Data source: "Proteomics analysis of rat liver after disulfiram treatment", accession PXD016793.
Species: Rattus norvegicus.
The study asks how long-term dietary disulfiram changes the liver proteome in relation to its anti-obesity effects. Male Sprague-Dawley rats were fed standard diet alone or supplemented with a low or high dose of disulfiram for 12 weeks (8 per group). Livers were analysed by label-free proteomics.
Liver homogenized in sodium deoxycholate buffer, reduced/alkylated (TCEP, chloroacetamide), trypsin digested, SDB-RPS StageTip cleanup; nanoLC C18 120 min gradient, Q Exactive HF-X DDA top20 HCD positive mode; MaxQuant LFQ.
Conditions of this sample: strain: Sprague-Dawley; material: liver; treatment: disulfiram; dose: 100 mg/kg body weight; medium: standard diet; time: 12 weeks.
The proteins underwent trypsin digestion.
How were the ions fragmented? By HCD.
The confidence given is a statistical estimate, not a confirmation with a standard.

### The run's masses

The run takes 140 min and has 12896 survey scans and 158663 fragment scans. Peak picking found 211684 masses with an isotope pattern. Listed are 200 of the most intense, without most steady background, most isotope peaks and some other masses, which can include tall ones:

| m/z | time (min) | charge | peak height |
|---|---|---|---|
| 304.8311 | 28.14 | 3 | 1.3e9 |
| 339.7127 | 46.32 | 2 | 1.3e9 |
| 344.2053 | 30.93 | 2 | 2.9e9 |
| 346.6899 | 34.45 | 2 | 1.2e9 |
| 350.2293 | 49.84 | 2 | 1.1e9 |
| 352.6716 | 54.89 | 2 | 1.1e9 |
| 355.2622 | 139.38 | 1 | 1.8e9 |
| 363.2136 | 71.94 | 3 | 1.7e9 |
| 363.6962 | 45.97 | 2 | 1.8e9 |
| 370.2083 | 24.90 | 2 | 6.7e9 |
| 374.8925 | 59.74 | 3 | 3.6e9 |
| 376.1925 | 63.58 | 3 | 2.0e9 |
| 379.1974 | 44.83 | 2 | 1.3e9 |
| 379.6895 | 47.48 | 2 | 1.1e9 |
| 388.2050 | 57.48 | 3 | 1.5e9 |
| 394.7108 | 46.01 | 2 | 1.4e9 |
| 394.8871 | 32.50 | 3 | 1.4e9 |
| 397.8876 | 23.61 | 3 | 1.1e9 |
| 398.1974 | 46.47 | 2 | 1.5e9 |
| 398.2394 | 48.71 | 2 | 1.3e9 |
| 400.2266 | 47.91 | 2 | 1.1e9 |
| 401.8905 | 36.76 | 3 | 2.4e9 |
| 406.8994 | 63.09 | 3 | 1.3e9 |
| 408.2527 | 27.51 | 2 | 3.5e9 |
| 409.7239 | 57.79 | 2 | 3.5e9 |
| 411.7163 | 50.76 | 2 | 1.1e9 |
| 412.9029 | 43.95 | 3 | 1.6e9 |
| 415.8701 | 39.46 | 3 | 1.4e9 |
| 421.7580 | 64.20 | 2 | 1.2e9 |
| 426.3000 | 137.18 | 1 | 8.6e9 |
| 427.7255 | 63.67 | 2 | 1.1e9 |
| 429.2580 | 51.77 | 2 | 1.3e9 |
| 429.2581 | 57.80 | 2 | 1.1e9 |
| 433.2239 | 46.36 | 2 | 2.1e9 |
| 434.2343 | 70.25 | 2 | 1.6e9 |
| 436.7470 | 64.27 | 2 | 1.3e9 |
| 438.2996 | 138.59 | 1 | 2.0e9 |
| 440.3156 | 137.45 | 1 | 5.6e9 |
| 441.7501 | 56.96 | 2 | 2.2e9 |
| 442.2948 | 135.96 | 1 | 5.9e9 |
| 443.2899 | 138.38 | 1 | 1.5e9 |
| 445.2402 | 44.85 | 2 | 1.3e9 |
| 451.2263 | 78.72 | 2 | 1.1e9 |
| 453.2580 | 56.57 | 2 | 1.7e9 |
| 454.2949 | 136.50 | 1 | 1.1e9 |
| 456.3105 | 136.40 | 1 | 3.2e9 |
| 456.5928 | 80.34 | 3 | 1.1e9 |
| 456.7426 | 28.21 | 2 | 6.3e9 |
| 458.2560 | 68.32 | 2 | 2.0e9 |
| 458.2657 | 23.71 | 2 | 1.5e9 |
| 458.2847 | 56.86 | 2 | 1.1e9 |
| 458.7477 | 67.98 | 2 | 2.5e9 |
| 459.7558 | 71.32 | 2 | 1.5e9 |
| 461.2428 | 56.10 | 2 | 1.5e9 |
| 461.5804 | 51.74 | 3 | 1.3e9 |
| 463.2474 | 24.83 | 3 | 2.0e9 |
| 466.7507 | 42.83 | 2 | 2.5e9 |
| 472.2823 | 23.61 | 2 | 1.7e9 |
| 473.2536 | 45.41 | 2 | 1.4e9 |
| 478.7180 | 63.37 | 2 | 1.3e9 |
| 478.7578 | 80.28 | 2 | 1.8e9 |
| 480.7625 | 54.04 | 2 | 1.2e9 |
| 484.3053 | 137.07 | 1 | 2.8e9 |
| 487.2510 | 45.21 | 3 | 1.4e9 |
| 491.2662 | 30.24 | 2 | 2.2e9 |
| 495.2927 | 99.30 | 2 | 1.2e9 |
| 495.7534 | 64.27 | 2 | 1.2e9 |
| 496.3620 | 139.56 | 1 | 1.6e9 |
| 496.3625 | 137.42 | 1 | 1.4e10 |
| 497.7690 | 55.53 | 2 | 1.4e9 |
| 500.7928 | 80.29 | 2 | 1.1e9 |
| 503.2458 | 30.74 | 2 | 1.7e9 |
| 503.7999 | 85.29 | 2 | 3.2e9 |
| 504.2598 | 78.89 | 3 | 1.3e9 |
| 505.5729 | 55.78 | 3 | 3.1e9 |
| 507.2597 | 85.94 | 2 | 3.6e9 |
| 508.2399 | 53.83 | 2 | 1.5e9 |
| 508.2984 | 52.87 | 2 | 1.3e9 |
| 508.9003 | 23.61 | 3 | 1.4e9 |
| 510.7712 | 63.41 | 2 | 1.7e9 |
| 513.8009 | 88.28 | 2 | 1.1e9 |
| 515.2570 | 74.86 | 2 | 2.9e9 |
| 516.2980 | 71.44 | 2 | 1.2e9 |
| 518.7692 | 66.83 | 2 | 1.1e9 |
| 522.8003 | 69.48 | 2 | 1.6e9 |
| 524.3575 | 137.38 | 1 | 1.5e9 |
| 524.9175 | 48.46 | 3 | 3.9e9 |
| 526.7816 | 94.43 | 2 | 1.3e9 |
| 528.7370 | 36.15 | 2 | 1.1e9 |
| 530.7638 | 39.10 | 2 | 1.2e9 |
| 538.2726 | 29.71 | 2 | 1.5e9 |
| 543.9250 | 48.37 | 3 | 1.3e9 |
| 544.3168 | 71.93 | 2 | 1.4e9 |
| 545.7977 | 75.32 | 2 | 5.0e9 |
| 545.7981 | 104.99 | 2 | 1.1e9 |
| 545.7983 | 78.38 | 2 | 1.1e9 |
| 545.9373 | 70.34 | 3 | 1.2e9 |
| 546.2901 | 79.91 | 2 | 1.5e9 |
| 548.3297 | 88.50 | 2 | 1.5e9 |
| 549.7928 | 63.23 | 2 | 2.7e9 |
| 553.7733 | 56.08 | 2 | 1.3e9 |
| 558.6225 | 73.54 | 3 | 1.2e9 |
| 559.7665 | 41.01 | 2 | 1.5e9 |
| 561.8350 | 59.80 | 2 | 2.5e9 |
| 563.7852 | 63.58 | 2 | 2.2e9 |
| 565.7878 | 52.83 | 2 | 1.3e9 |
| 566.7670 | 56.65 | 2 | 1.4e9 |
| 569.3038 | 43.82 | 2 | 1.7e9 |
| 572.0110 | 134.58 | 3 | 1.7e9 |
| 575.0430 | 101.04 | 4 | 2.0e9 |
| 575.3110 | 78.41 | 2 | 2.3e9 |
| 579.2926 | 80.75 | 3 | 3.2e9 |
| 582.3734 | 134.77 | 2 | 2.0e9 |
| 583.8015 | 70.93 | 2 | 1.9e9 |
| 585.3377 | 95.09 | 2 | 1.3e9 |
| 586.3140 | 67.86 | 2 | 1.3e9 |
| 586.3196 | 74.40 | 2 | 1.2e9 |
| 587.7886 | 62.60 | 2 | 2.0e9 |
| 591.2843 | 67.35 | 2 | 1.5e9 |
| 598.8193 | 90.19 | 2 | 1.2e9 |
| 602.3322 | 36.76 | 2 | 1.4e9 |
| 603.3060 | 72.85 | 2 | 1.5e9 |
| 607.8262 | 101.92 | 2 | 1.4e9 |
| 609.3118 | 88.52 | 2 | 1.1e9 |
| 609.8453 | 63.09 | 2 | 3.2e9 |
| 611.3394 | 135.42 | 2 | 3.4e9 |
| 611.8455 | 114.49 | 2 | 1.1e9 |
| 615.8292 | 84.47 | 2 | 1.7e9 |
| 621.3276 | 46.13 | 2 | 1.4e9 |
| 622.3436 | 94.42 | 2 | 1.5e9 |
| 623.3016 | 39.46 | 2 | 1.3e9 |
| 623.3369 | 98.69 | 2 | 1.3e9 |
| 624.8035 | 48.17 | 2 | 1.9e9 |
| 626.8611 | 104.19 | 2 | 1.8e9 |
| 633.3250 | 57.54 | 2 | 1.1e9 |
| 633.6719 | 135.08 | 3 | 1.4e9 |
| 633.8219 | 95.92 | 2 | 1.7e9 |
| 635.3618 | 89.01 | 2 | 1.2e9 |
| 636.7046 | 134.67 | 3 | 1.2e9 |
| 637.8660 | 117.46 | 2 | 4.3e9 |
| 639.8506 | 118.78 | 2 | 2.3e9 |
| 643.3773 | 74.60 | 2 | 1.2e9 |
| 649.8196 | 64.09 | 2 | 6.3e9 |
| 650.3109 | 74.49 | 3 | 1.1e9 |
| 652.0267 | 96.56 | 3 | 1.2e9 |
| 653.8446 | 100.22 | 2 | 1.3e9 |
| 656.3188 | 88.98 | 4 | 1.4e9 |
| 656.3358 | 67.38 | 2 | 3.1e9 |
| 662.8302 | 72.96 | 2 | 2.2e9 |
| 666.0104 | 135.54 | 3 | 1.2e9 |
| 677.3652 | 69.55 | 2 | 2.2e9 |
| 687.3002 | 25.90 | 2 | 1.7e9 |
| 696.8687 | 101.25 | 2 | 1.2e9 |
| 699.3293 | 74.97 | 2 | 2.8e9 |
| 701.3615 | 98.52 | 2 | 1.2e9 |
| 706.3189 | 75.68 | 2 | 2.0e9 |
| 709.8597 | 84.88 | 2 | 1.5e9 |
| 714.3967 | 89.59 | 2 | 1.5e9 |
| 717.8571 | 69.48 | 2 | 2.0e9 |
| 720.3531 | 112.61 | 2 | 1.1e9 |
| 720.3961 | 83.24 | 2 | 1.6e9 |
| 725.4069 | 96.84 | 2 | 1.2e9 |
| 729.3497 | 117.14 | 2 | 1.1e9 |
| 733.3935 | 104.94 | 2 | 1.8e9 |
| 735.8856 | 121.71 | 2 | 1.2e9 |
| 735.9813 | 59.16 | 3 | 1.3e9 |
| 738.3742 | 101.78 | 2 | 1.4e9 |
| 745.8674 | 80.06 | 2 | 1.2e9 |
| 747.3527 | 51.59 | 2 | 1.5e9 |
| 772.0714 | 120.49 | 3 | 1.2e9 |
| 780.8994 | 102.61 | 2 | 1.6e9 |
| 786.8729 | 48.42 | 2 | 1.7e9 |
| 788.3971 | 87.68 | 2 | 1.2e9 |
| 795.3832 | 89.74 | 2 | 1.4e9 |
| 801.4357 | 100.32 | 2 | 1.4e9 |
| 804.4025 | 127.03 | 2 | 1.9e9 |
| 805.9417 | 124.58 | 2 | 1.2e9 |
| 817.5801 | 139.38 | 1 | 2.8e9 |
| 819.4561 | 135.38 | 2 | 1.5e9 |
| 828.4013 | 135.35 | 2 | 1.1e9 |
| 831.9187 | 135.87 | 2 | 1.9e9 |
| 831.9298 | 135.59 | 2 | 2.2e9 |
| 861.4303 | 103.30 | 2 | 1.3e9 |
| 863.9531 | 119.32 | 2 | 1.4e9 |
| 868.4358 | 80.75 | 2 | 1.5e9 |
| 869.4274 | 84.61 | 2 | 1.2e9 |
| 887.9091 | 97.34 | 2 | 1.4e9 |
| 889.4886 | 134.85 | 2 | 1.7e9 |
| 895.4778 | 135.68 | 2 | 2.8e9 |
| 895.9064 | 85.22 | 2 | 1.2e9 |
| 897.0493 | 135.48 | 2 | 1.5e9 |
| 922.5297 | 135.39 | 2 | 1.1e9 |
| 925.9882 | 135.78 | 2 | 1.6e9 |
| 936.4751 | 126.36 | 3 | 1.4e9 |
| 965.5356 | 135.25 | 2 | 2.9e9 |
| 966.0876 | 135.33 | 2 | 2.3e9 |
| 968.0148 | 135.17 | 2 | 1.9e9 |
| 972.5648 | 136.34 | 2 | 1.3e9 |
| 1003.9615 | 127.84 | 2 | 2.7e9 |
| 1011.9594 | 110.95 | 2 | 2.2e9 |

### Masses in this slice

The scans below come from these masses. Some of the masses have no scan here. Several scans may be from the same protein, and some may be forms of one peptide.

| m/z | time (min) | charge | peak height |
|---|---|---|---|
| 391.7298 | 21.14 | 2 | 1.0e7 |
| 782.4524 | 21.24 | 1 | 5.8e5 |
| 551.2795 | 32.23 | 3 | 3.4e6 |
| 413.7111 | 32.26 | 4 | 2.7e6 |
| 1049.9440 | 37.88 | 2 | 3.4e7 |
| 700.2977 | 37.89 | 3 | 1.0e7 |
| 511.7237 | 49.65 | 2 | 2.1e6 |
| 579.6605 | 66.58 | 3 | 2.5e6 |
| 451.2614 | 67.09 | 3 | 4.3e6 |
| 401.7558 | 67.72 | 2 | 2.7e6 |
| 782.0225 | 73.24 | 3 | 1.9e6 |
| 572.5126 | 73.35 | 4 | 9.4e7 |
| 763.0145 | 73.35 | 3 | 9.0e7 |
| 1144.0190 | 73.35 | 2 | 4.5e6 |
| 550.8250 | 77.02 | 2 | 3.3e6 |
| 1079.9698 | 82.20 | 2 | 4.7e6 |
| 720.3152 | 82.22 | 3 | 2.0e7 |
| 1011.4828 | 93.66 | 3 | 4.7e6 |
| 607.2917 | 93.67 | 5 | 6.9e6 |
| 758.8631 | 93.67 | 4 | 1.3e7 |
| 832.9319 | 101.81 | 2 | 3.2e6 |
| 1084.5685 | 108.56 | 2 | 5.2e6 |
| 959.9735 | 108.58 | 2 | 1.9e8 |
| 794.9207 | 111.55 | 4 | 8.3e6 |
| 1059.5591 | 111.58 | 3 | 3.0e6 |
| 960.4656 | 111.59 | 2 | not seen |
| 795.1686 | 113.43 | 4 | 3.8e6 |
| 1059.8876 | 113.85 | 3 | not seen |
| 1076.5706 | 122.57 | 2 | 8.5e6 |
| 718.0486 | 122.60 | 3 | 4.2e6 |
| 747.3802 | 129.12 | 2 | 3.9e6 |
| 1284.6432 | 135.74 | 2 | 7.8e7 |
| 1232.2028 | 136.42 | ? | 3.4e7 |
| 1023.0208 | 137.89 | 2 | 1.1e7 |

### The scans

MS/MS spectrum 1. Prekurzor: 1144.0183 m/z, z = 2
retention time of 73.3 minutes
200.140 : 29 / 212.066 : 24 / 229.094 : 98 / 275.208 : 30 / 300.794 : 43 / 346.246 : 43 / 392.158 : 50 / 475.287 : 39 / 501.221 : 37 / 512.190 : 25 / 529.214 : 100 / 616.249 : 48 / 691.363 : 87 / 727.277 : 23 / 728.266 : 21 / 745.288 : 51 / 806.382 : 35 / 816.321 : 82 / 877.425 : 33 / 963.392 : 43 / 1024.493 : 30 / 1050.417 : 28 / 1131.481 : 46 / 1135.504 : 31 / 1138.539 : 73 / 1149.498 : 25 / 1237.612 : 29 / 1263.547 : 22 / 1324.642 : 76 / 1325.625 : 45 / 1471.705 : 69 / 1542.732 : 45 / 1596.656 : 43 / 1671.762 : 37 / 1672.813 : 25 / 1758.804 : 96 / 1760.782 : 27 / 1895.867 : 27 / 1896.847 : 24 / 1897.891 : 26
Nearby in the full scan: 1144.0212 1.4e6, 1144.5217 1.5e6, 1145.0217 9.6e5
Assignment: NNYHSEAFSVNFADSEEAKK
P(correct): 0.99
Peak identities:
200.14,internal-AK
212.07,b2-NH3
229.09,b2
275.21,y2
346.25,y3
392.16,b3
475.29,y4
501.22,a4
512.19,b4-NH3
529.21,b4
616.25,b5
691.36,y6
727.28,b6-H2O
728.27,b6-NH3
745.29,b6
806.38,y7
816.32,b7
877.43,y8
963.39,b8
1024.49,y9
1050.42,b9
1131.48,b10-H2O
1135.50,precursor-NH3++
1138.54,y10
1149.50,b10
1237.61,y11
1263.55,b11
1324.64,y12
1471.71,y13
1542.73,y14
1596.66,b14
1671.76,y15
1758.80,y16
1895.87,y17

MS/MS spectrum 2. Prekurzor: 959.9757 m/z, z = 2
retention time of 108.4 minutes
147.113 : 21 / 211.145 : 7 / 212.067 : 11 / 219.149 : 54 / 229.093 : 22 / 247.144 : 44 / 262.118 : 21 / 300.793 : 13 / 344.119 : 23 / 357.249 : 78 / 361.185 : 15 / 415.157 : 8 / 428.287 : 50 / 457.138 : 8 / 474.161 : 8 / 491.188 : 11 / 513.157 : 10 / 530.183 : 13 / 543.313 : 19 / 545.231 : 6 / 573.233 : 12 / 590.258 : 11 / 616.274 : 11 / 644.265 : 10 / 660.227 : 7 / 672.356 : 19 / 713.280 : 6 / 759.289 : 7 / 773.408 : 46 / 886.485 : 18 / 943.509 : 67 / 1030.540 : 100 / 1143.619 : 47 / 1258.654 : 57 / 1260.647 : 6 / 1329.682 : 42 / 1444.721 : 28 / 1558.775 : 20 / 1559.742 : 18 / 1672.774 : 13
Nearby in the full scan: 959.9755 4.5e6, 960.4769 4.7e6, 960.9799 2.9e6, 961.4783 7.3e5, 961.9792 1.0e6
Assignment: VFNNDADLSGITEDAPLK
P(correct): 0.99
Peak identities:
147.11,y1
211.15,internal-PL
219.15,a2
229.09,internal-NN
247.14,b2
262.12,internal-FN
344.12,internal-NND
357.25,y3
361.19,b3
415.16,internal-NNDA
428.29,y4
491.19,internal-FNND
543.31,y5
573.23,b5-NH3
590.26,b5
644.27,b6-NH3
672.36,y6
759.29,b7-NH3
773.41,y7
886.49,y8
943.51,y9
1030.54,y10
1143.62,y11
1258.65,y12
1329.68,y13
1444.72,y14
1558.78,y15

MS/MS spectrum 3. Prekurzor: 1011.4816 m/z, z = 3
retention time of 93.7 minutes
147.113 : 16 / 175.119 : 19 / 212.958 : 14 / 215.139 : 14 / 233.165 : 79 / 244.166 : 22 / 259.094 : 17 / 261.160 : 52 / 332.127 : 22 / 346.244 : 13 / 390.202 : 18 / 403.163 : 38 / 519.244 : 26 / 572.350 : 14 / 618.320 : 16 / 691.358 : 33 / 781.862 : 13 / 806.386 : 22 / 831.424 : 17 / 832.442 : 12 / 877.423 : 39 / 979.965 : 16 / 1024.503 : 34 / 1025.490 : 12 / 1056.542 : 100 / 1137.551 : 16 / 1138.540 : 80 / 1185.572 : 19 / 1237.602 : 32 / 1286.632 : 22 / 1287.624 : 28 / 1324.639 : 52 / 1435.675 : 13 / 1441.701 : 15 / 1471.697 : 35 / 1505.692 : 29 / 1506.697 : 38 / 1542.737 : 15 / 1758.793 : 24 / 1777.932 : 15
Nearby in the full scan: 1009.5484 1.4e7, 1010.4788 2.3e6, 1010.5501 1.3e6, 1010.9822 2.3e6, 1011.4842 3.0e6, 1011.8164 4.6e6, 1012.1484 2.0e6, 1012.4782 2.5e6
Compared with scan 1, the neutral mass is about 745.40 Da heavier. Shared peaks include scan 1's y8, y9, y10, y11, y12, y13, y14 and y16. Shifted by that mass: scan 1's b3 to 1137.55 (b9 here).
Assignment: FLEEVKNNYHSEAFSVNFADSEEAKK
P(correct): 0.99
Peak identities:
147.11,y1
233.17,a2
261.16,b2
346.24,y3
390.20,b3
519.24,b4
618.32,b5
691.36,y6
806.39,y7
877.42,y8
1024.50,y9
1137.55,b9
1138.54,y10
1237.60,y11
1324.64,y12
1471.70,y13
1542.74,y14
1758.79,y16
Probable co-eluting peptide: C[+57.0215]IGAIAM[+15.9949]TEPGAGSDLQGVR (2+), giving y1 175.12, y5 572.35, y8 831.42, y11 1056.54, y13 1286.63

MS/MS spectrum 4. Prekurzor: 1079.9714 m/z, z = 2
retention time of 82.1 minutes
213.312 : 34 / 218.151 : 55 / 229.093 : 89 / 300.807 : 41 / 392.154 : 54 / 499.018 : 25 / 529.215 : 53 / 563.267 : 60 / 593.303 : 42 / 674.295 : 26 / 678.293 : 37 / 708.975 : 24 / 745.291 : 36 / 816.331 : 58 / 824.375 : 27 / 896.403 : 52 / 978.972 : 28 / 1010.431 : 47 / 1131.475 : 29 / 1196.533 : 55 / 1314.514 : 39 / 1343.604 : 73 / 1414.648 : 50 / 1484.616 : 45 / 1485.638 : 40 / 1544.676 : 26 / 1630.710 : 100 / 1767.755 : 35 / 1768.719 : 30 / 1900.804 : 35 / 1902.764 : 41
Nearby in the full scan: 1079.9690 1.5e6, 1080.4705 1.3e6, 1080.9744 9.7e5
Relative to scan 1, the neutral mass is about 128.09 Da lighter. Shared peaks include scan 1's b2, b3, b4, b6 and b7. Shifted by that mass: that scan's y3 to 218.15 (y2 here), y6 to 563.27 (y5 here), y7 to 678.29 (y6 here), y9 to 896.40 (y8 here), y10 to 1010.43 (y9 here).
Assignment: NNYHSEAFSVNFADSEEAK
P(correct): 0.99
Peak identities:
218.15,y2
229.09,b2
392.15,b3
529.22,b4
563.27,y5
678.29,y6
745.29,b6
816.33,b7
896.40,y8
1010.43,y9
1131.48,b10-H2O
1196.53,y11
1343.60,y12
1414.65,y13
1630.71,y15
1767.76,y16

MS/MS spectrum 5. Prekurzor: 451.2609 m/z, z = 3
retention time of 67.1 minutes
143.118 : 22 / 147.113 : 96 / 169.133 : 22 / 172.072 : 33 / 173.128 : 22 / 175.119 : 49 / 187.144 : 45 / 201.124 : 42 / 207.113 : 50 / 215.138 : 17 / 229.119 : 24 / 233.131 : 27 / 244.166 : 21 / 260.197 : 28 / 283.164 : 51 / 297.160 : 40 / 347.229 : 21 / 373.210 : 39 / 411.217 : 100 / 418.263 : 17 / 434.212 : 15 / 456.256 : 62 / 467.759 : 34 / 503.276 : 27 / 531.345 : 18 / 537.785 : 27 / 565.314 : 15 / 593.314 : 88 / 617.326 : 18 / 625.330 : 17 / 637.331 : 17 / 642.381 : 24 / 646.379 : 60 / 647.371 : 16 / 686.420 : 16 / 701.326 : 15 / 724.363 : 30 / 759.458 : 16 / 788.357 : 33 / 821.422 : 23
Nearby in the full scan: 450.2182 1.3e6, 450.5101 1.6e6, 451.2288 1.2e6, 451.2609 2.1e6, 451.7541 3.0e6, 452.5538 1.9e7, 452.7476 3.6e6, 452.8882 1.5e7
Assignment: VRAEHLDLASLK
P(correct): 0.99
Peak identities:
147.11,y1
201.12,y4-NH3++
229.12,internal-LD
260.20,y2
297.16,b5++
347.23,y3
411.22,b7++
418.26,y4
456.26,b4
467.76,b8++
503.28,b9++
531.35,y5
537.79,b10-H2O++
593.31,b5
646.38,y6
759.46,y7
821.42,b7

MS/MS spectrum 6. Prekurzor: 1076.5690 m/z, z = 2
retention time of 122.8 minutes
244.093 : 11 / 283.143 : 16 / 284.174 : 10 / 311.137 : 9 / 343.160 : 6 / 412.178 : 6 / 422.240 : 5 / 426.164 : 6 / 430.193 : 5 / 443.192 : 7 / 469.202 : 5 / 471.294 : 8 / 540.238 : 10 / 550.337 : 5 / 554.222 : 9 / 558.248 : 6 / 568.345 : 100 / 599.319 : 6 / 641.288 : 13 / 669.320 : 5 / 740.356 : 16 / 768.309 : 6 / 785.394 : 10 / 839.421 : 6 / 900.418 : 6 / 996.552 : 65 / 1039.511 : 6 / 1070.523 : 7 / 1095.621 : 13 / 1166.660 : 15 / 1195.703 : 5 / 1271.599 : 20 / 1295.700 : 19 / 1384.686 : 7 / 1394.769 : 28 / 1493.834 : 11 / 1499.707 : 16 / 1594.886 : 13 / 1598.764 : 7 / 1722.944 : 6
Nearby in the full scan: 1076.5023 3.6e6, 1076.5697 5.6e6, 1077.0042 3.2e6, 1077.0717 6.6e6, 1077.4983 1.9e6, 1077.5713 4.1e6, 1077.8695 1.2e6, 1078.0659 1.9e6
Assignment: GTEAAGATVVEAVPMSLPPQVK
P(correct): 0.99
Peak identities:
412.18,b5-H2O
422.24,internal-PPQV
430.19,b5
469.20,b6-H2O
471.29,y4
540.24,b7-H2O
558.25,b7
568.35,y5
641.29,b8-H2O
740.36,b9-H2O
839.42,b10-H2O
996.55,y9
1039.51,b12-H2O
1095.62,y10
1166.66,y11
1295.70,y12
1384.69,b15
1394.77,y13
1493.83,y14
1594.89,y15
1722.94,y17
Probable co-eluting peptide: YFDQVDISNGLDWSLDHK (2+), giving b2 311.14, b3 426.16, b4 554.22, y6 785.39, y7 900.42, y9 1070.52, y11 1271.60, y13 1499.71

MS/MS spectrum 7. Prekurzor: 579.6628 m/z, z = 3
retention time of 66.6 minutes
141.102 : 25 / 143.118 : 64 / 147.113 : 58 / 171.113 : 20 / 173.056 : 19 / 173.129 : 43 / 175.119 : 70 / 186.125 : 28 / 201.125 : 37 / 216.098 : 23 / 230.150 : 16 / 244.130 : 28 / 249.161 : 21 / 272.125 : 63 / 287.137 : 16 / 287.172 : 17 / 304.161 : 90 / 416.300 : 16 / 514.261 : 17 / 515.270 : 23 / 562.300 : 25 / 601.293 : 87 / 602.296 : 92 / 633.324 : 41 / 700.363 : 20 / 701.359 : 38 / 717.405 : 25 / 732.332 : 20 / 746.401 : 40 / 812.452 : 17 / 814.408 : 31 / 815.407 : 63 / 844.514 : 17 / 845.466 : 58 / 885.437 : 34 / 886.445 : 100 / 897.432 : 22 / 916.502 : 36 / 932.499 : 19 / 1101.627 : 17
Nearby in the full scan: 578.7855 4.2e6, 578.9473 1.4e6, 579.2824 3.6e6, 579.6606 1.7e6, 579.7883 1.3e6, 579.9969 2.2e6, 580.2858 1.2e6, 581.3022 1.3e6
Assignment: LSQAVHK[+57.0215]AVLTLDER
P(correct): 0.70
Next best: anything else [0.30]
Peak identities:
173.13,a2
175.12,y1
201.13,b2
287.14,y2-NH3
304.16,y2
514.26,y4-H2O
633.32,y5
717.41,b13++
746.40,y6
812.45,y14++
845.47,y7
916.50,y8
1101.63,y9

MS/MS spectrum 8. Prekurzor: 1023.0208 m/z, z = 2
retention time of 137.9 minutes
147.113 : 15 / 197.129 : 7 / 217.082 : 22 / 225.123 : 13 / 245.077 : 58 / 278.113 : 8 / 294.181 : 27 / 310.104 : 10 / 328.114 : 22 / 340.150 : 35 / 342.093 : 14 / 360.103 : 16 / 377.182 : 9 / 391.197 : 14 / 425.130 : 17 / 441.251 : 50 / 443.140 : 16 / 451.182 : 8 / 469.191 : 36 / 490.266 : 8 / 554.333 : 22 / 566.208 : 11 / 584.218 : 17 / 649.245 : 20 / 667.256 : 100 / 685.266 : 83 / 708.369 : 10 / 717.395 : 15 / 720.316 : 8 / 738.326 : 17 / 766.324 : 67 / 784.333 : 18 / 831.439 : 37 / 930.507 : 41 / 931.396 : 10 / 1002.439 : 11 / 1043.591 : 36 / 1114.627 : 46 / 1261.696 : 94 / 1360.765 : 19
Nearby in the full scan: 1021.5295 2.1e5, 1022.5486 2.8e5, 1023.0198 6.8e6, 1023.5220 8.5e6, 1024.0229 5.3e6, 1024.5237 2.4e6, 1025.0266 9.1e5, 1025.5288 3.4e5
Assignment: [-17.0265]-QLDEDTVFALVNYIFFK
P(correct): 0.99
Peak identities:
147.11,y1
197.13,a2
217.08,internal-DT
225.12,b2
245.08,internal-DE
278.11,internal-NY
294.18,y2
340.15,b3
342.09,internal-DED-H2O
360.10,internal-DED
377.18,internal-VNY
391.20,internal-NYI
441.25,y3
451.18,b4-H2O
469.19,b4
490.27,internal-LVNY
554.33,y4
566.21,b5-H2O
584.22,b5
667.26,b6-H2O
685.27,b6
717.40,y5
766.32,b7-H2O
784.33,b7
831.44,y6
930.51,y7
931.40,b8
1002.44,b9
1043.59,y8
1114.63,y9
1261.70,y10
1360.77,y11

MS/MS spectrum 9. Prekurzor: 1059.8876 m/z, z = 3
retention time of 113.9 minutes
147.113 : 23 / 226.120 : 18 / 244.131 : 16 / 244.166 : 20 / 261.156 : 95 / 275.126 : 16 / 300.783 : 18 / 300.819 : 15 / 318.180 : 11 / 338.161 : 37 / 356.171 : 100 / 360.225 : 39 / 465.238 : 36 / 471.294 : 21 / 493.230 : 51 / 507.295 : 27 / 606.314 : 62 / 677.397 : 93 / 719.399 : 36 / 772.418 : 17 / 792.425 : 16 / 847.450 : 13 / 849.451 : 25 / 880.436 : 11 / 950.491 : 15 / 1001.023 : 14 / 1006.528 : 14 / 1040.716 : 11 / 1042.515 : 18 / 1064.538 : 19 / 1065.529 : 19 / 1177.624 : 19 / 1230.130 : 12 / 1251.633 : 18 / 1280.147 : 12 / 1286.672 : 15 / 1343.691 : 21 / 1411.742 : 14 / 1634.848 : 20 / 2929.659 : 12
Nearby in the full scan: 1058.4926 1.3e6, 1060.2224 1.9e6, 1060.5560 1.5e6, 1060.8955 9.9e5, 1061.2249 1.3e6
Assignment: AFHHLLQTLNRPDSELQLNTGN[+0.9840]GLFVNK
P(correct): 0.99
Peak identities:
147.11,y1
244.13,y2-NH3
261.16,y2
275.13,internal-HH
318.18,internal-GLF
338.16,b3-H2O
356.17,b3
360.23,y3
465.24,a4
493.23,b4
507.30,y4
606.31,b5
677.40,y6
719.40,b6
772.42,b13++
792.43,y7
847.45,b7
849.45,y8
880.44,b15++
950.49,y9
1001.02,b17++
1064.54,y10
1177.62,y11
1230.13,y22++
1286.67,y23++
1411.74,y25++
1634.85,y15

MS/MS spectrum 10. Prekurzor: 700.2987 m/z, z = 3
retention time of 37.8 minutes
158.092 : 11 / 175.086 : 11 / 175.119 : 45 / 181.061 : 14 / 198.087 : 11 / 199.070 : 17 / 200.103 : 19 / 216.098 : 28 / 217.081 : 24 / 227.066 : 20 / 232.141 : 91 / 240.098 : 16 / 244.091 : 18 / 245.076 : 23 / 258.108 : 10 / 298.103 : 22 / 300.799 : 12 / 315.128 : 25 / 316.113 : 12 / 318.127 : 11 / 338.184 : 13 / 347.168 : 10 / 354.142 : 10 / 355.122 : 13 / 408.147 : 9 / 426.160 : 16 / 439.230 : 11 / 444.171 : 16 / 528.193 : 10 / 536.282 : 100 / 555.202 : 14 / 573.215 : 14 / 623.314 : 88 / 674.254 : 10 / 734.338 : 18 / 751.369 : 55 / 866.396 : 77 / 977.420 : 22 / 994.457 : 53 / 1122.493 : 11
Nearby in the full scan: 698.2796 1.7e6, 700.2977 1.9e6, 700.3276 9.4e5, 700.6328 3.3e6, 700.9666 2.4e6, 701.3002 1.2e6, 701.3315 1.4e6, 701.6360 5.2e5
Assignment: EDAQETDTSQQDQSPTYR
P(correct): 0.99
Peak identities:
158.09,y1-NH3
175.12,y1
198.09,internal-SQ-H2O
200.10,internal-AQ
216.10,internal-SQ
217.08,a2
227.07,b2-H2O
240.10,internal-QE-H2O
244.09,internal-QD
245.08,b2
258.11,internal-QE
298.10,b3-H2O
315.13,internal-DAQ
316.11,b3
318.13,internal-TDT
338.18,y2
426.16,b4-H2O
439.23,y3
444.17,b4
536.28,y4
555.20,b5-H2O
573.22,b5
623.31,y5
674.25,b6
734.34,y6-NH3
751.37,y6
866.40,y7
977.42,y8-NH3
994.46,y8

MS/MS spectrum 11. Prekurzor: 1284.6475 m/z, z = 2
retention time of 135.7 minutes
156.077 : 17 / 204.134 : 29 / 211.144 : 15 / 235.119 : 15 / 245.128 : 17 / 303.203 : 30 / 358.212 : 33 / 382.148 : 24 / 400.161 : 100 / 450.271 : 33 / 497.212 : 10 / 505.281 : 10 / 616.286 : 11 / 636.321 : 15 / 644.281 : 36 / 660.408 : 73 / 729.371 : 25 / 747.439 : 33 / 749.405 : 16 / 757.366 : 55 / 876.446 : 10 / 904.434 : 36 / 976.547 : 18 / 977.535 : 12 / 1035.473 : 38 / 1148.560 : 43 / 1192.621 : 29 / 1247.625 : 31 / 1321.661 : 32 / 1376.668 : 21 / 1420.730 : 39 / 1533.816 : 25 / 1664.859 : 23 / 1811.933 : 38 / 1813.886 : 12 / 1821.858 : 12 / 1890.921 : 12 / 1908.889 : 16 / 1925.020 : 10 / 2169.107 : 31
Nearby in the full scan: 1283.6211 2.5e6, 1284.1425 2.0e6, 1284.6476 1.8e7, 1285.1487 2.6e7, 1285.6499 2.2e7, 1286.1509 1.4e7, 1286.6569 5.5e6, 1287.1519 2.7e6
Assignment: FDHPFIFMIVESETQSPLFVGK
P(correct): 0.99
Peak identities:
204.13,y2
211.14,internal-PL
235.12,internal-HP
245.13,internal-PF
303.20,y3
358.21,internal-PFI
382.15,b3-H2O
400.16,b3
450.27,y4
497.21,b4
505.28,internal-PFIF
616.29,a5
636.32,internal-PFIFM
644.28,b5
660.41,y6
729.37,a6
747.44,y7
749.41,internal-PFIFMI
757.37,b6
904.43,b7
976.55,y9
1035.47,b8
1148.56,b9
1192.62,y11
1247.63,b10
1321.66,y12
1376.67,b11
1420.73,y13
1533.82,y14
1664.86,y15
1811.93,y16
1821.86,b15
1908.89,b16
1925.02,y17

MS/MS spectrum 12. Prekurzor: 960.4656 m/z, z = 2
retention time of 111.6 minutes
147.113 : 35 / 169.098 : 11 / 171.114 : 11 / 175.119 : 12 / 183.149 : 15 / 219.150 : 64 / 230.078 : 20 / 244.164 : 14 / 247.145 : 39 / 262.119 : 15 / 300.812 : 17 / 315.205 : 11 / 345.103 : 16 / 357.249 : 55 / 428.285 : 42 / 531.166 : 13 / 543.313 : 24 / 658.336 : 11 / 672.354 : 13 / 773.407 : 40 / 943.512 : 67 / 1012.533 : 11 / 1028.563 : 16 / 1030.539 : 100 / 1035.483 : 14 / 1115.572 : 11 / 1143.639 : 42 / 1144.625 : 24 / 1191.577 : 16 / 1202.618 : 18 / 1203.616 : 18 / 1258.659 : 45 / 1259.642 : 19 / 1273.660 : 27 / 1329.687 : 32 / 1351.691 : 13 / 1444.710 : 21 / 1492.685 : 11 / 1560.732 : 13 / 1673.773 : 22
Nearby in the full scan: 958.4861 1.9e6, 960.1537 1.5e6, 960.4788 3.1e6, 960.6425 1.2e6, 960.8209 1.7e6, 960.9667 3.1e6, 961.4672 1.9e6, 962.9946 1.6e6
Against scan 2, this peptide measures about 0.98 Da heavier. Shared peaks include that scan's y6, y7, y9, y10, y11, y12, y13 and y14.
Assignment: VFNN[+0.9840]DADLSGITEDAPLK
P(correct): 0.50
Next best: VFN[+0.9840]NDADLSGITEDAPLK [0.45]
Same sequence; the site is what is uncertain.
Peak identities (best match):
147.11,y1
169.10,internal-AP
171.11,internal-GI
219.15,a2
230.08,internal-NN[+0.9840]
247.15,b2
262.12,internal-FN
345.10,internal-NN[+0.9840]D
357.25,y3
428.29,y4
543.31,y5
672.35,y6
773.41,y7
943.51,y9
1012.53,y10-H2O
1030.54,y10
1143.64,y11
1258.66,y12
1329.69,y13
1444.71,y14
1673.77,y16

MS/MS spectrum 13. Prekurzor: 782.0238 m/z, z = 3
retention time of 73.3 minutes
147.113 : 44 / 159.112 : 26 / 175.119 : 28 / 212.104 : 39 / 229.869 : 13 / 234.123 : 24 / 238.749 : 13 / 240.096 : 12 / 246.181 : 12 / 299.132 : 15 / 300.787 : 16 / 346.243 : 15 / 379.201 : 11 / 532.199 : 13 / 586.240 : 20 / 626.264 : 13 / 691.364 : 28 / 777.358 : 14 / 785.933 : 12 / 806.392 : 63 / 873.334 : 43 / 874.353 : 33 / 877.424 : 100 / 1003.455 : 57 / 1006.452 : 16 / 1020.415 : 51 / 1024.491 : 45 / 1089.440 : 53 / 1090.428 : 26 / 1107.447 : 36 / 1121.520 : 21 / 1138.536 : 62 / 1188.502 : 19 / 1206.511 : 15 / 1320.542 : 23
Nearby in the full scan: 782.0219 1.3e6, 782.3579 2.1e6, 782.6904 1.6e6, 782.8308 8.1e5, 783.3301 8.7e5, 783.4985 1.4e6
Against scan 1, the neutral mass is about 57.03 Da heavier. The peaks in common include scan 1's y3, y6, y7, y8, y9 and y10. Shifted by that mass: scan 1's b4 to 586.24, b7 to 873.33, b8 to 1020.42, b9 to 1107.45, b10 to 1206.51.
Assignment: NNYH[+57.0215]SEAFSVNFADSEEAKK
P(correct): 0.55
Next best: [+57.0215]-NNYHSEAFSVNFADSEEAKK [0.15]; anything else [0.30]
Same sequence; the site is what is uncertain.
Peak identities (best match):
147.11,y1
346.24,y3
586.24,b4
691.36,y6
806.39,y7
873.33,b7
877.42,y8
1020.42,b8
1024.49,y9
1089.44,b9-H2O
1090.43,b9-NH3
1107.45,b9
1121.52,y10-NH3
1138.54,y10
1188.50,b10-H2O
1206.51,b10
1320.54,b11

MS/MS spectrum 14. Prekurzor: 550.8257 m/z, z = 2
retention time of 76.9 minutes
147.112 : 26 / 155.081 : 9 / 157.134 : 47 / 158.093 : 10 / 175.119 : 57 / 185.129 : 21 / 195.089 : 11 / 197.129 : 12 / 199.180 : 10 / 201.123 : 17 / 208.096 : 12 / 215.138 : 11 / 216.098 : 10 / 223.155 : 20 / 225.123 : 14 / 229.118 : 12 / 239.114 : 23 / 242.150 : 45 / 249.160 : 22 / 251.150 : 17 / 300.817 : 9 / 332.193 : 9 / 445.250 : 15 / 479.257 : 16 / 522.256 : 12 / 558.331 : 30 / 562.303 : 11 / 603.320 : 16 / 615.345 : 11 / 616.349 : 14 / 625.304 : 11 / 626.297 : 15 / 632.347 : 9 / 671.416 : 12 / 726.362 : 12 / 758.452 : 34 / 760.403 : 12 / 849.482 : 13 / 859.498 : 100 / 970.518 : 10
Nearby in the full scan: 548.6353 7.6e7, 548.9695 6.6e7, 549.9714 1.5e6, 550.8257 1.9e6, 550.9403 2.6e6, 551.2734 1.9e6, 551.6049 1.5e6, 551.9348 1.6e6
Assignment: LQTSLLQAAR
P(correct): 0.99
Peak identities:
158.09,y1-NH3
175.12,y1
201.12,internal-SL
225.12,b2-NH3
242.15,b2
445.25,y4
558.33,y5
671.42,y6
758.45,y7
859.50,y8
970.52,y9-NH3

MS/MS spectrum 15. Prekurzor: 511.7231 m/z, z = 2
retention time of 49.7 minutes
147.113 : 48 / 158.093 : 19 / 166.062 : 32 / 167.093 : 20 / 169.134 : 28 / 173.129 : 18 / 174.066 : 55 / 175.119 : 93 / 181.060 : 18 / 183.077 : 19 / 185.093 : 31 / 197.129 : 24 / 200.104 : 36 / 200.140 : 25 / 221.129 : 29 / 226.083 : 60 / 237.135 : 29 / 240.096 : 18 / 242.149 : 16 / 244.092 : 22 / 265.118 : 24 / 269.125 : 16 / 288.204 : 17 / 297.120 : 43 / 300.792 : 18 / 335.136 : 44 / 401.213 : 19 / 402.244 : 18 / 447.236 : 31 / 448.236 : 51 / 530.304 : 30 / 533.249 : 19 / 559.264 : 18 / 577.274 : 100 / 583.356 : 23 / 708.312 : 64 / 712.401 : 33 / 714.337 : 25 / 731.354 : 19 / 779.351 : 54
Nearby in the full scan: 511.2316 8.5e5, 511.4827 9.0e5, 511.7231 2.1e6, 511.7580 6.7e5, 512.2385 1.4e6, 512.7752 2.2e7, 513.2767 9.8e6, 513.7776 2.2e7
Assignment: ENAMEC[+57.0215]LR
P(correct): 0.99
Peak identities:
158.09,y1-NH3
175.12,y1
226.08,b2-H2O
244.09,b2
288.20,y2
297.12,b3-H2O
448.24,y3
559.26,y4-H2O
577.27,y4
708.31,y5
779.35,y6

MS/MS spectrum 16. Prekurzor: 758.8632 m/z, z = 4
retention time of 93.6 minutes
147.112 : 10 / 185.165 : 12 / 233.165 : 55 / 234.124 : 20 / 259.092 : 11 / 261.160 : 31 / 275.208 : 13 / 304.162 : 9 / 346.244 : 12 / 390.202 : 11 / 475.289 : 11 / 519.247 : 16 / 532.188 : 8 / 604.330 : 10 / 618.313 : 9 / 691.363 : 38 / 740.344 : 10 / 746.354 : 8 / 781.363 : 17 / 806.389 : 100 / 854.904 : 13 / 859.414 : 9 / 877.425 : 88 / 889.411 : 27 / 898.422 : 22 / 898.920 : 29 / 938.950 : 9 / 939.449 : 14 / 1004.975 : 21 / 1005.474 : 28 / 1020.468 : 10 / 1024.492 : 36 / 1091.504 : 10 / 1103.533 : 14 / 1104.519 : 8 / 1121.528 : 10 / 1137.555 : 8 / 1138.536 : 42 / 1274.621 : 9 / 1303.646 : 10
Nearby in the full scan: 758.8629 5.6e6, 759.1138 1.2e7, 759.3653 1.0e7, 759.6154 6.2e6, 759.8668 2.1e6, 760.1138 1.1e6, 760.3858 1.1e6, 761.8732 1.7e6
Same neutral mass as scan 3, at another charge and at about the same time. The peaks in common include that scan's b9, y1, y3, y6, y7, y8, y9 and y10.
Assignment: FLEEVKNNYHSEAFSVNFADSEEAKK
P(correct): 0.99
Peak identities:
147.11,y1
233.17,a2
259.09,internal-EE
261.16,b2
275.21,y2
346.24,y3
390.20,b3
475.29,y4
519.25,b4
604.33,y5
618.31,b5
691.36,y6
781.36,b13++
806.39,y7
854.90,b14++
859.41,y8-H2O
877.43,y8
889.41,b15-H2O++
898.42,b15++
898.92,b15++ iso1
938.95,b16-H2O++
939.45,b16-NH3++
1004.98,b17++
1005.47,b17++ iso1
1024.49,y9
1137.56,b9
1138.54,y10
1274.62,b10

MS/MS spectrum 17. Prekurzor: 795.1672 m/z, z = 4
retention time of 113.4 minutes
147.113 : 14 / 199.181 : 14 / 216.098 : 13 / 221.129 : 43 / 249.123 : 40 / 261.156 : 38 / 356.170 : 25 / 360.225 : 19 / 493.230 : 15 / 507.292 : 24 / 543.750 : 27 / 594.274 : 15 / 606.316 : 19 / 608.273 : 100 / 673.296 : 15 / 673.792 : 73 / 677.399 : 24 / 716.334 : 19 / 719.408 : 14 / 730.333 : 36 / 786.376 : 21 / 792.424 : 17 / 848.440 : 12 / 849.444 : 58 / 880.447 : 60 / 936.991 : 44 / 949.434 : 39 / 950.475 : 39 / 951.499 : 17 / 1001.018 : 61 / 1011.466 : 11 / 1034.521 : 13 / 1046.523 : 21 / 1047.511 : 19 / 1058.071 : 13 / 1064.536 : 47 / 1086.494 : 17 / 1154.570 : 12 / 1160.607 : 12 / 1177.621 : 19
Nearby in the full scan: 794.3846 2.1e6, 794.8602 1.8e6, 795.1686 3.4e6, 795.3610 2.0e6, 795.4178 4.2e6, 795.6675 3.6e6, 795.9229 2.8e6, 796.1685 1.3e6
Same neutral mass as scan 9, in a different charge state and at about the same time. The peaks in common include scan 9's y2, y3, y4, y6, y7, y8, y10 and y11.
Assignment: AFHHLLQTLNRPDSELQLNTGN[+0.9840]GLFVNK
P(correct): 0.98
Peak identities:
147.11,y1
216.10,internal-NT
261.16,y2
356.17,b3
360.23,y3
493.23,b4
507.29,y4
606.32,b5
677.40,y6
792.42,y7
849.44,y8
880.45,b15++
936.99,b16++
1001.02,b17++
1046.52,y10-H2O
1047.51,y10-NH3
1064.54,y10
1177.62,y11

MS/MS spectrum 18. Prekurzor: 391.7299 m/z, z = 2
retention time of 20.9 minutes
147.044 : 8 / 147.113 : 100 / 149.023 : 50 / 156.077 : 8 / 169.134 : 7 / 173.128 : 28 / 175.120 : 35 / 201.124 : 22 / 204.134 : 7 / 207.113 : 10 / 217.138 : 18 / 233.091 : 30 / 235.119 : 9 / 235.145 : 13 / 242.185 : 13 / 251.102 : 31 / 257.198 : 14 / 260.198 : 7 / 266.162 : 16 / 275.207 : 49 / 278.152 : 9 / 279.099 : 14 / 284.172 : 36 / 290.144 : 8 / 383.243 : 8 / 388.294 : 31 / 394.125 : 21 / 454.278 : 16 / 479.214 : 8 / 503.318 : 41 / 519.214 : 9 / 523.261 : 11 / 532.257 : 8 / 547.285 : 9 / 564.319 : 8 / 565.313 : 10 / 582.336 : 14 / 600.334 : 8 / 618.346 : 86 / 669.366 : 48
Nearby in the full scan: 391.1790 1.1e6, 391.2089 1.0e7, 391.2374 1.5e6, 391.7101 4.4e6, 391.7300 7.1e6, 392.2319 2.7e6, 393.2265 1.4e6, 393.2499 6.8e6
Assignment: LSQAVHK
P(correct): 0.99
Peak identities:
147.11,y1
173.13,a2
201.12,b2
266.16,y2-H2O
284.17,y2
383.24,y3
454.28,y4
565.31,y5-NH3
582.34,y5
669.37,y6

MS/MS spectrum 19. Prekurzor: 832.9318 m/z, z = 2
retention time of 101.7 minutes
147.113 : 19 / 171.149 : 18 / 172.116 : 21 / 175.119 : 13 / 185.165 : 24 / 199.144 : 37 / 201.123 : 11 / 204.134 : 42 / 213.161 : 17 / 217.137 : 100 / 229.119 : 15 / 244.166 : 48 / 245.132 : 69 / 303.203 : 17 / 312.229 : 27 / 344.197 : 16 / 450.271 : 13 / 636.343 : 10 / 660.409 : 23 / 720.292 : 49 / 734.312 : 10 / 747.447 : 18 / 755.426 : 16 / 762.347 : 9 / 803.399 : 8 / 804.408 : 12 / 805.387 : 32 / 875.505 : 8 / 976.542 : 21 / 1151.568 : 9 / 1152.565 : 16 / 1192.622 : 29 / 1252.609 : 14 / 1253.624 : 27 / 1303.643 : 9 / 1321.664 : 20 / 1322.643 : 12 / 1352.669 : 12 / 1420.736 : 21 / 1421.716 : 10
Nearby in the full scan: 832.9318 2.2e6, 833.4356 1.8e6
Against scan 11, the neutral mass is about 903.43 Da lighter. Recurring here: that scan's y3, y4, y6, y7, y9, y11, y12 and y13. Moved by the same mass: scan 11's b9 to 245.13 (b2 here), b10 to 344.20 (b3 here).
Assignment: MIVESETQSPLFVGK
P(correct): 0.99
Peak identities:
147.11,y1
185.17,internal-IV-CO
201.12,internal-VE-CO
204.13,y2
213.16,internal-IV
217.14,a2
229.12,internal-VE
245.13,b2
303.20,y3
344.20,b3
450.27,y4
660.41,y6
747.45,y7
875.51,y8
976.54,y9
1192.62,y11
1303.64,y12-H2O
1321.66,y12
1420.74,y13

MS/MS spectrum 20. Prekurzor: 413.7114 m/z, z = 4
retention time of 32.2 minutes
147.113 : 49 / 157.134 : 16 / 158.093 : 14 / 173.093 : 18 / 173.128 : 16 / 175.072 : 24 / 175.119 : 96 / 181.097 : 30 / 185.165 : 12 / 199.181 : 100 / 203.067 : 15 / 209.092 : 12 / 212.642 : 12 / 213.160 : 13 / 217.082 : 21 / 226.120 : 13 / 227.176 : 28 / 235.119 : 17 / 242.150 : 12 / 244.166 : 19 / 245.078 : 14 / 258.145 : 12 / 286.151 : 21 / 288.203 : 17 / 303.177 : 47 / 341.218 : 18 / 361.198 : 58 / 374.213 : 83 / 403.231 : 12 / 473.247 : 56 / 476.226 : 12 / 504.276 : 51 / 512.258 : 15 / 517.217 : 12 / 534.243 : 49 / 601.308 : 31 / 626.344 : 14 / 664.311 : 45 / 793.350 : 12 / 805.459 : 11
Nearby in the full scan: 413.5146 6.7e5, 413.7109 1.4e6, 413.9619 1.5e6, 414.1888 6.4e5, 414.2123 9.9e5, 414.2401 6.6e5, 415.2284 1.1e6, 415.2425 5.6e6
Assignment: LLKPHESPSEC[+57.0215]AQR
P(correct): 0.90
Peak identities:
158.09,y1-NH3
175.12,y1
199.18,a2
217.08,internal-ES
227.18,b2
235.12,internal-PH
286.15,y2-NH3
303.18,y2
374.21,y3
403.23,b7++
517.22,y4-NH3
534.24,y4
805.46,b7

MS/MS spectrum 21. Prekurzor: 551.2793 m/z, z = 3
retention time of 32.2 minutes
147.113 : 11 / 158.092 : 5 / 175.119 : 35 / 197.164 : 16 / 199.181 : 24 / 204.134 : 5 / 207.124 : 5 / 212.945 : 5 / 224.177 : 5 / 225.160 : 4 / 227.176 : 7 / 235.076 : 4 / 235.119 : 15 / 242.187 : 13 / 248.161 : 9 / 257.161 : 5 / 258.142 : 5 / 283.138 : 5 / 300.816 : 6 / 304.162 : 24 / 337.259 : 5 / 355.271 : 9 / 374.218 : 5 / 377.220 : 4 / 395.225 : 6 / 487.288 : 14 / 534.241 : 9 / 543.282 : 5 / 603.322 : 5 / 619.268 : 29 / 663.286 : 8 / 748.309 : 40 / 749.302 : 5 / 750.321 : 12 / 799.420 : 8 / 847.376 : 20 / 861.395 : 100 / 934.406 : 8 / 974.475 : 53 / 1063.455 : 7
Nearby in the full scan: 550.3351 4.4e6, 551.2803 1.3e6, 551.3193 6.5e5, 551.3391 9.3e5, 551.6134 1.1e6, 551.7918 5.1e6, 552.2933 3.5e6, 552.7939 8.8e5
The same neutral mass as scan 20, in a different charge state and at about the same time. Recurring here: scan 20's b2, y1, y3 and y4.
Assignment: LLKPHESPSEC[+57.0215]AQR
P(correct): 0.99
Peak identities:
158.09,y1-NH3
175.12,y1
199.18,a2
227.18,b2
337.26,b3-H2O
355.27,b3
374.22,y3
534.24,y4
663.29,y5
750.32,y6
847.38,y7
934.41,y8
1063.46,y9

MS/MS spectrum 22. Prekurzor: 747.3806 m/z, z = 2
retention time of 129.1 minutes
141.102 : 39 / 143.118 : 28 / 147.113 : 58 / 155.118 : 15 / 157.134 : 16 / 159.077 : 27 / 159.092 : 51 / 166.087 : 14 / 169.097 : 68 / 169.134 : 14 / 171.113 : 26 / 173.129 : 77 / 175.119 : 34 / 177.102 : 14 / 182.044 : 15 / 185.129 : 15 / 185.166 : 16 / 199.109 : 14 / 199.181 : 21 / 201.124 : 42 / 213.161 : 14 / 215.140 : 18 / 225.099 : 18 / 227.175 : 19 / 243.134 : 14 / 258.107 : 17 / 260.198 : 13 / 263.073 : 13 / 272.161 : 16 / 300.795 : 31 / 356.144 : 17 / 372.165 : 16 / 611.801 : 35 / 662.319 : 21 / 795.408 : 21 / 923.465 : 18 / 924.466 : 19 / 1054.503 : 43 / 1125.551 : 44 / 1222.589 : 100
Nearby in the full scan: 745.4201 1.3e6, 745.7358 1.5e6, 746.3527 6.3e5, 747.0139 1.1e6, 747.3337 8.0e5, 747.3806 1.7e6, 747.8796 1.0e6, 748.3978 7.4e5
Assignment: SAIPAMQLDC[+57.0215]FIK
P(correct): 0.99
Peak identities:
147.11,y1
159.08,b2
260.20,y2
272.16,b3
611.80,y10++
795.41,y6
923.47,y7
924.47,y7 iso1
1054.50,y8
1125.55,y9
1222.59,y10

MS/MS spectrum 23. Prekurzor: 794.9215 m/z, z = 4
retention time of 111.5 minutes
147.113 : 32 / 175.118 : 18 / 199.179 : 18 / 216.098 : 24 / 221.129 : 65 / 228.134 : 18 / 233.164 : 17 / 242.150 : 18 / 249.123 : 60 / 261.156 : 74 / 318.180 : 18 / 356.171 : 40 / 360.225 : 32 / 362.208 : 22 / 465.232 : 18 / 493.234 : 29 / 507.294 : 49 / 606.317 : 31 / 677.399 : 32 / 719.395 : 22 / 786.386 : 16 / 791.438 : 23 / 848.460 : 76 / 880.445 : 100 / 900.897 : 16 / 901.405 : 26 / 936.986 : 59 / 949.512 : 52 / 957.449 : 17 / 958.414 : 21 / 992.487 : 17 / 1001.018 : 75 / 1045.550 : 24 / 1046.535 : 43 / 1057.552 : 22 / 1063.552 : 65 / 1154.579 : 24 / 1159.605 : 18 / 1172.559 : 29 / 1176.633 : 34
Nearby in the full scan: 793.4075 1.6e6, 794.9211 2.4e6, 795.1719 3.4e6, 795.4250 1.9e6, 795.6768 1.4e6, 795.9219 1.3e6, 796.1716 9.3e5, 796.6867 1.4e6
Compared with scan 17, the neutral mass is about 0.98 Da lighter. Recurring here: that scan's b15++, b16++, b17++, y1, y2, y3, y4 and y6. Moved by the same mass: that scan's y7 to 791.44, y8 to 848.46, y10 to 1063.55, y11 to 1176.63.
Assignment: AFHHLLQTLNRPDSELQLNTGNGLFVNK
P(correct): 0.99
Peak identities:
147.11,y1
216.10,internal-NT
228.13,internal-LN
242.15,internal-LQ
261.16,y2
318.18,internal-GLF
356.17,b3
360.23,y3
465.23,a4
493.23,b4
507.29,y4
606.32,b5
677.40,y6
719.40,b6
791.44,y7
848.46,y8
880.45,b15++
936.99,b16++
949.51,y9
1001.02,b17++
1045.55,y10-H2O
1046.54,y10-NH3
1057.55,b18++
1063.55,y10
1159.61,y11-NH3
1176.63,y11

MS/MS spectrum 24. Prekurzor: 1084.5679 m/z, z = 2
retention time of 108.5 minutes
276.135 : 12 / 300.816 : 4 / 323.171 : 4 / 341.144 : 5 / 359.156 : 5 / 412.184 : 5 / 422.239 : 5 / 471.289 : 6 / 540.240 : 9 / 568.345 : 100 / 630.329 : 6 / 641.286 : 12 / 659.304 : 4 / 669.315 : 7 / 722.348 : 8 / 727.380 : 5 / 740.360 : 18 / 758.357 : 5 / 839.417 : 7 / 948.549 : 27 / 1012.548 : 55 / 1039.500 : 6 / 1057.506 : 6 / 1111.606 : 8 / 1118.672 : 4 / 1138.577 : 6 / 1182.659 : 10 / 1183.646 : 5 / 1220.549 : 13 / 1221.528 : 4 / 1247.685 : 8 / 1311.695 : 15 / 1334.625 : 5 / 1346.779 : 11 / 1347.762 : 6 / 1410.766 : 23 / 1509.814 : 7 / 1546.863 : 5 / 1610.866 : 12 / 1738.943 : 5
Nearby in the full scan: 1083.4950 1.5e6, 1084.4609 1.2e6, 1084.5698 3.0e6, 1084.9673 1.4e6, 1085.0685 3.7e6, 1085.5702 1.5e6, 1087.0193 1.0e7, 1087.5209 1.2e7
Relative to scan 6, this peptide measures about 16.00 Da heavier. Shared peaks include scan 6's y4 and y5. Moved by the same mass: scan 6's y9 to 1012.55, y10 to 1111.61, y11 to 1182.66, y12 to 1311.70, y13 to 1410.77.
Assignment: GTEAAGATVVEAVPM[+15.9949]SLPPQVK
P(correct): 0.99
Peak identities:
323.17,internal-PPQ
341.14,b4-H2O
359.16,b4
412.18,b5-H2O
422.24,internal-PPQV
471.29,y4
540.24,b7-H2O
568.35,y5
641.29,b8-H2O
659.30,b8
740.36,b9-H2O
758.36,b9
839.42,b10-H2O
948.55,y9-CH4SO
1012.55,y9
1039.50,b12-H2O
1057.51,b12
1111.61,y10
1138.58,b13-H2O
1182.66,y11
1311.70,y12
1410.77,y13
1509.81,y14
1610.87,y15
1738.94,y17

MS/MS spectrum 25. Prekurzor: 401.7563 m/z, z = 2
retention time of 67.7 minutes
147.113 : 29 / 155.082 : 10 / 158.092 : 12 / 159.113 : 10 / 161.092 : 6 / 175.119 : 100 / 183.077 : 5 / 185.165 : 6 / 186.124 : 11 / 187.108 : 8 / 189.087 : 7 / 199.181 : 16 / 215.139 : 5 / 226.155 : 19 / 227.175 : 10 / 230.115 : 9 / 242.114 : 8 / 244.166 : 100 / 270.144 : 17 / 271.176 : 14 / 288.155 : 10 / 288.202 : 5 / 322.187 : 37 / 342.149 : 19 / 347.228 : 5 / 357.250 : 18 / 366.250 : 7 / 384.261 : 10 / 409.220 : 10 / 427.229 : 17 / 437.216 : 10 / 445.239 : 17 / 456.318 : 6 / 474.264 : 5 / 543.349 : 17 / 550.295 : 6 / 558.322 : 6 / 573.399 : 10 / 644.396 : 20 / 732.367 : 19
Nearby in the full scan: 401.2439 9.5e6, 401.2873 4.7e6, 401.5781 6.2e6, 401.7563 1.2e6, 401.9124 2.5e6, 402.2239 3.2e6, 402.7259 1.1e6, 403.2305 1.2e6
Assignment: not identified

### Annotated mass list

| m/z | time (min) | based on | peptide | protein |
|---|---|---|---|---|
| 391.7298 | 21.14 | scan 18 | LSQAVHK | Serpina1 |
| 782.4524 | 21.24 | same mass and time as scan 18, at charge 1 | LSQAVHK | Serpina1 |
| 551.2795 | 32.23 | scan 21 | LLKPHESPSEC[+57.0215]AQR | Albfm1 |
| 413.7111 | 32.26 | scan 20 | LLKPHESPSEC[+57.0215]AQR | Albfm1 |
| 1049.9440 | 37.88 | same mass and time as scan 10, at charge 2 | EDAQETDTSQQDQSPTYR | Serpina1 |
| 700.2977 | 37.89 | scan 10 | EDAQETDTSQQDQSPTYR | Serpina1 |
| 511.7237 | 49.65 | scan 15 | ENAMEC[+57.0215]LR | Albfm1 |
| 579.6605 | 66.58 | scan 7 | LSQAVHK[+57.0215]AVLTLDER (uncertain) | Serpina1, if the peptide is right |
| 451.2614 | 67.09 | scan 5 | VRAEHLDLASLK | Retinol dehydrogenase 13 (A0A8I6AG15) |
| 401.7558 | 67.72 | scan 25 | not assigned | - |
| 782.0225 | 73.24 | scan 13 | NNYH[+57.0215]SEAFSVNFADSEEAKK (uncertain) | Serpina1, if the peptide is right |
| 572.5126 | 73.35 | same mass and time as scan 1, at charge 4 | NNYHSEAFSVNFADSEEAKK | Serpina1 |
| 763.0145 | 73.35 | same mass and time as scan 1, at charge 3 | NNYHSEAFSVNFADSEEAKK | Serpina1 |
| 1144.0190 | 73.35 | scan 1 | NNYHSEAFSVNFADSEEAKK | Serpina1 |
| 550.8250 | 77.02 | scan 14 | LQTSLLQAAR | Albfm1 |
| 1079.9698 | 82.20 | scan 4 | NNYHSEAFSVNFADSEEAK | Serpina1 |
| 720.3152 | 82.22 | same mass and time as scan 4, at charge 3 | NNYHSEAFSVNFADSEEAK | Serpina1 |
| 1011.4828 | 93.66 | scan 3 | FLEEVKNNYHSEAFSVNFADSEEAKK | Serpina1 |
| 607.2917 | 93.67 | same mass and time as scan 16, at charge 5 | FLEEVKNNYHSEAFSVNFADSEEAKK | Serpina1 |
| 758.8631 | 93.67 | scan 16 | FLEEVKNNYHSEAFSVNFADSEEAKK | Serpina1 |
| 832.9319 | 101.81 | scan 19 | MIVESETQSPLFVGK | Serpina1 |
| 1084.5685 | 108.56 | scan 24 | GTEAAGATVVEAVPM[+15.9949]SLPPQVK | Serpina1 |
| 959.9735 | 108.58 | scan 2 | VFNNDADLSGITEDAPLK | Serpina1 |
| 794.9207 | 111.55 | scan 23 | AFHHLLQTLNRPDSELQLNTGNGLFVNK | Serpina1 |
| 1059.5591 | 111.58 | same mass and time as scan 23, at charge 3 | AFHHLLQTLNRPDSELQLNTGNGLFVNK | Serpina1 |
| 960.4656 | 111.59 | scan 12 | VFNN[+0.9840]DADLSGITEDAPLK (site uncertain) | Serpina1 |
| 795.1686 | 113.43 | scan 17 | AFHHLLQTLNRPDSELQLNTGN[+0.9840]GLFVNK | Serpina1 |
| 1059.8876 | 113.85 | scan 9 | AFHHLLQTLNRPDSELQLNTGN[+0.9840]GLFVNK | Serpina1 |
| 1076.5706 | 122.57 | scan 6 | GTEAAGATVVEAVPMSLPPQVK | Serpina1 |
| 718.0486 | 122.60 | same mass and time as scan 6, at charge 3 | GTEAAGATVVEAVPMSLPPQVK | Serpina1 |
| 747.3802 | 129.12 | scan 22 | SAIPAMQLDC[+57.0215]FIK | Pef1 |
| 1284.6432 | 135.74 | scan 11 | FDHPFIFMIVESETQSPLFVGK | Serpina1 |
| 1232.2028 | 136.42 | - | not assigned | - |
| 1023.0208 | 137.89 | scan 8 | [-17.0265]-QLDEDTVFALVNYIFFK | Serpina1 |

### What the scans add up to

- Scans 1, 2, 3, 4, 6, 8, 9, 10, 11, 12, 16, 17, 18, 19, 23 and 24: 11 peptides of Alpha-1-antiproteinase (Serpina1, P17475). These scans cover residues 25-42, 113-140, 148-173, 193-209, 329-353 and 362-405 of its 411 residues. Scans 7 and 13 may belong here too.
- Scans 14, 15, 20 and 21: 3 peptides of Albumin superfamily member 1 (Albfm1, F7FAY5). These scans cover residues 21-30, 79-92 and 199-206 of its 621 residues.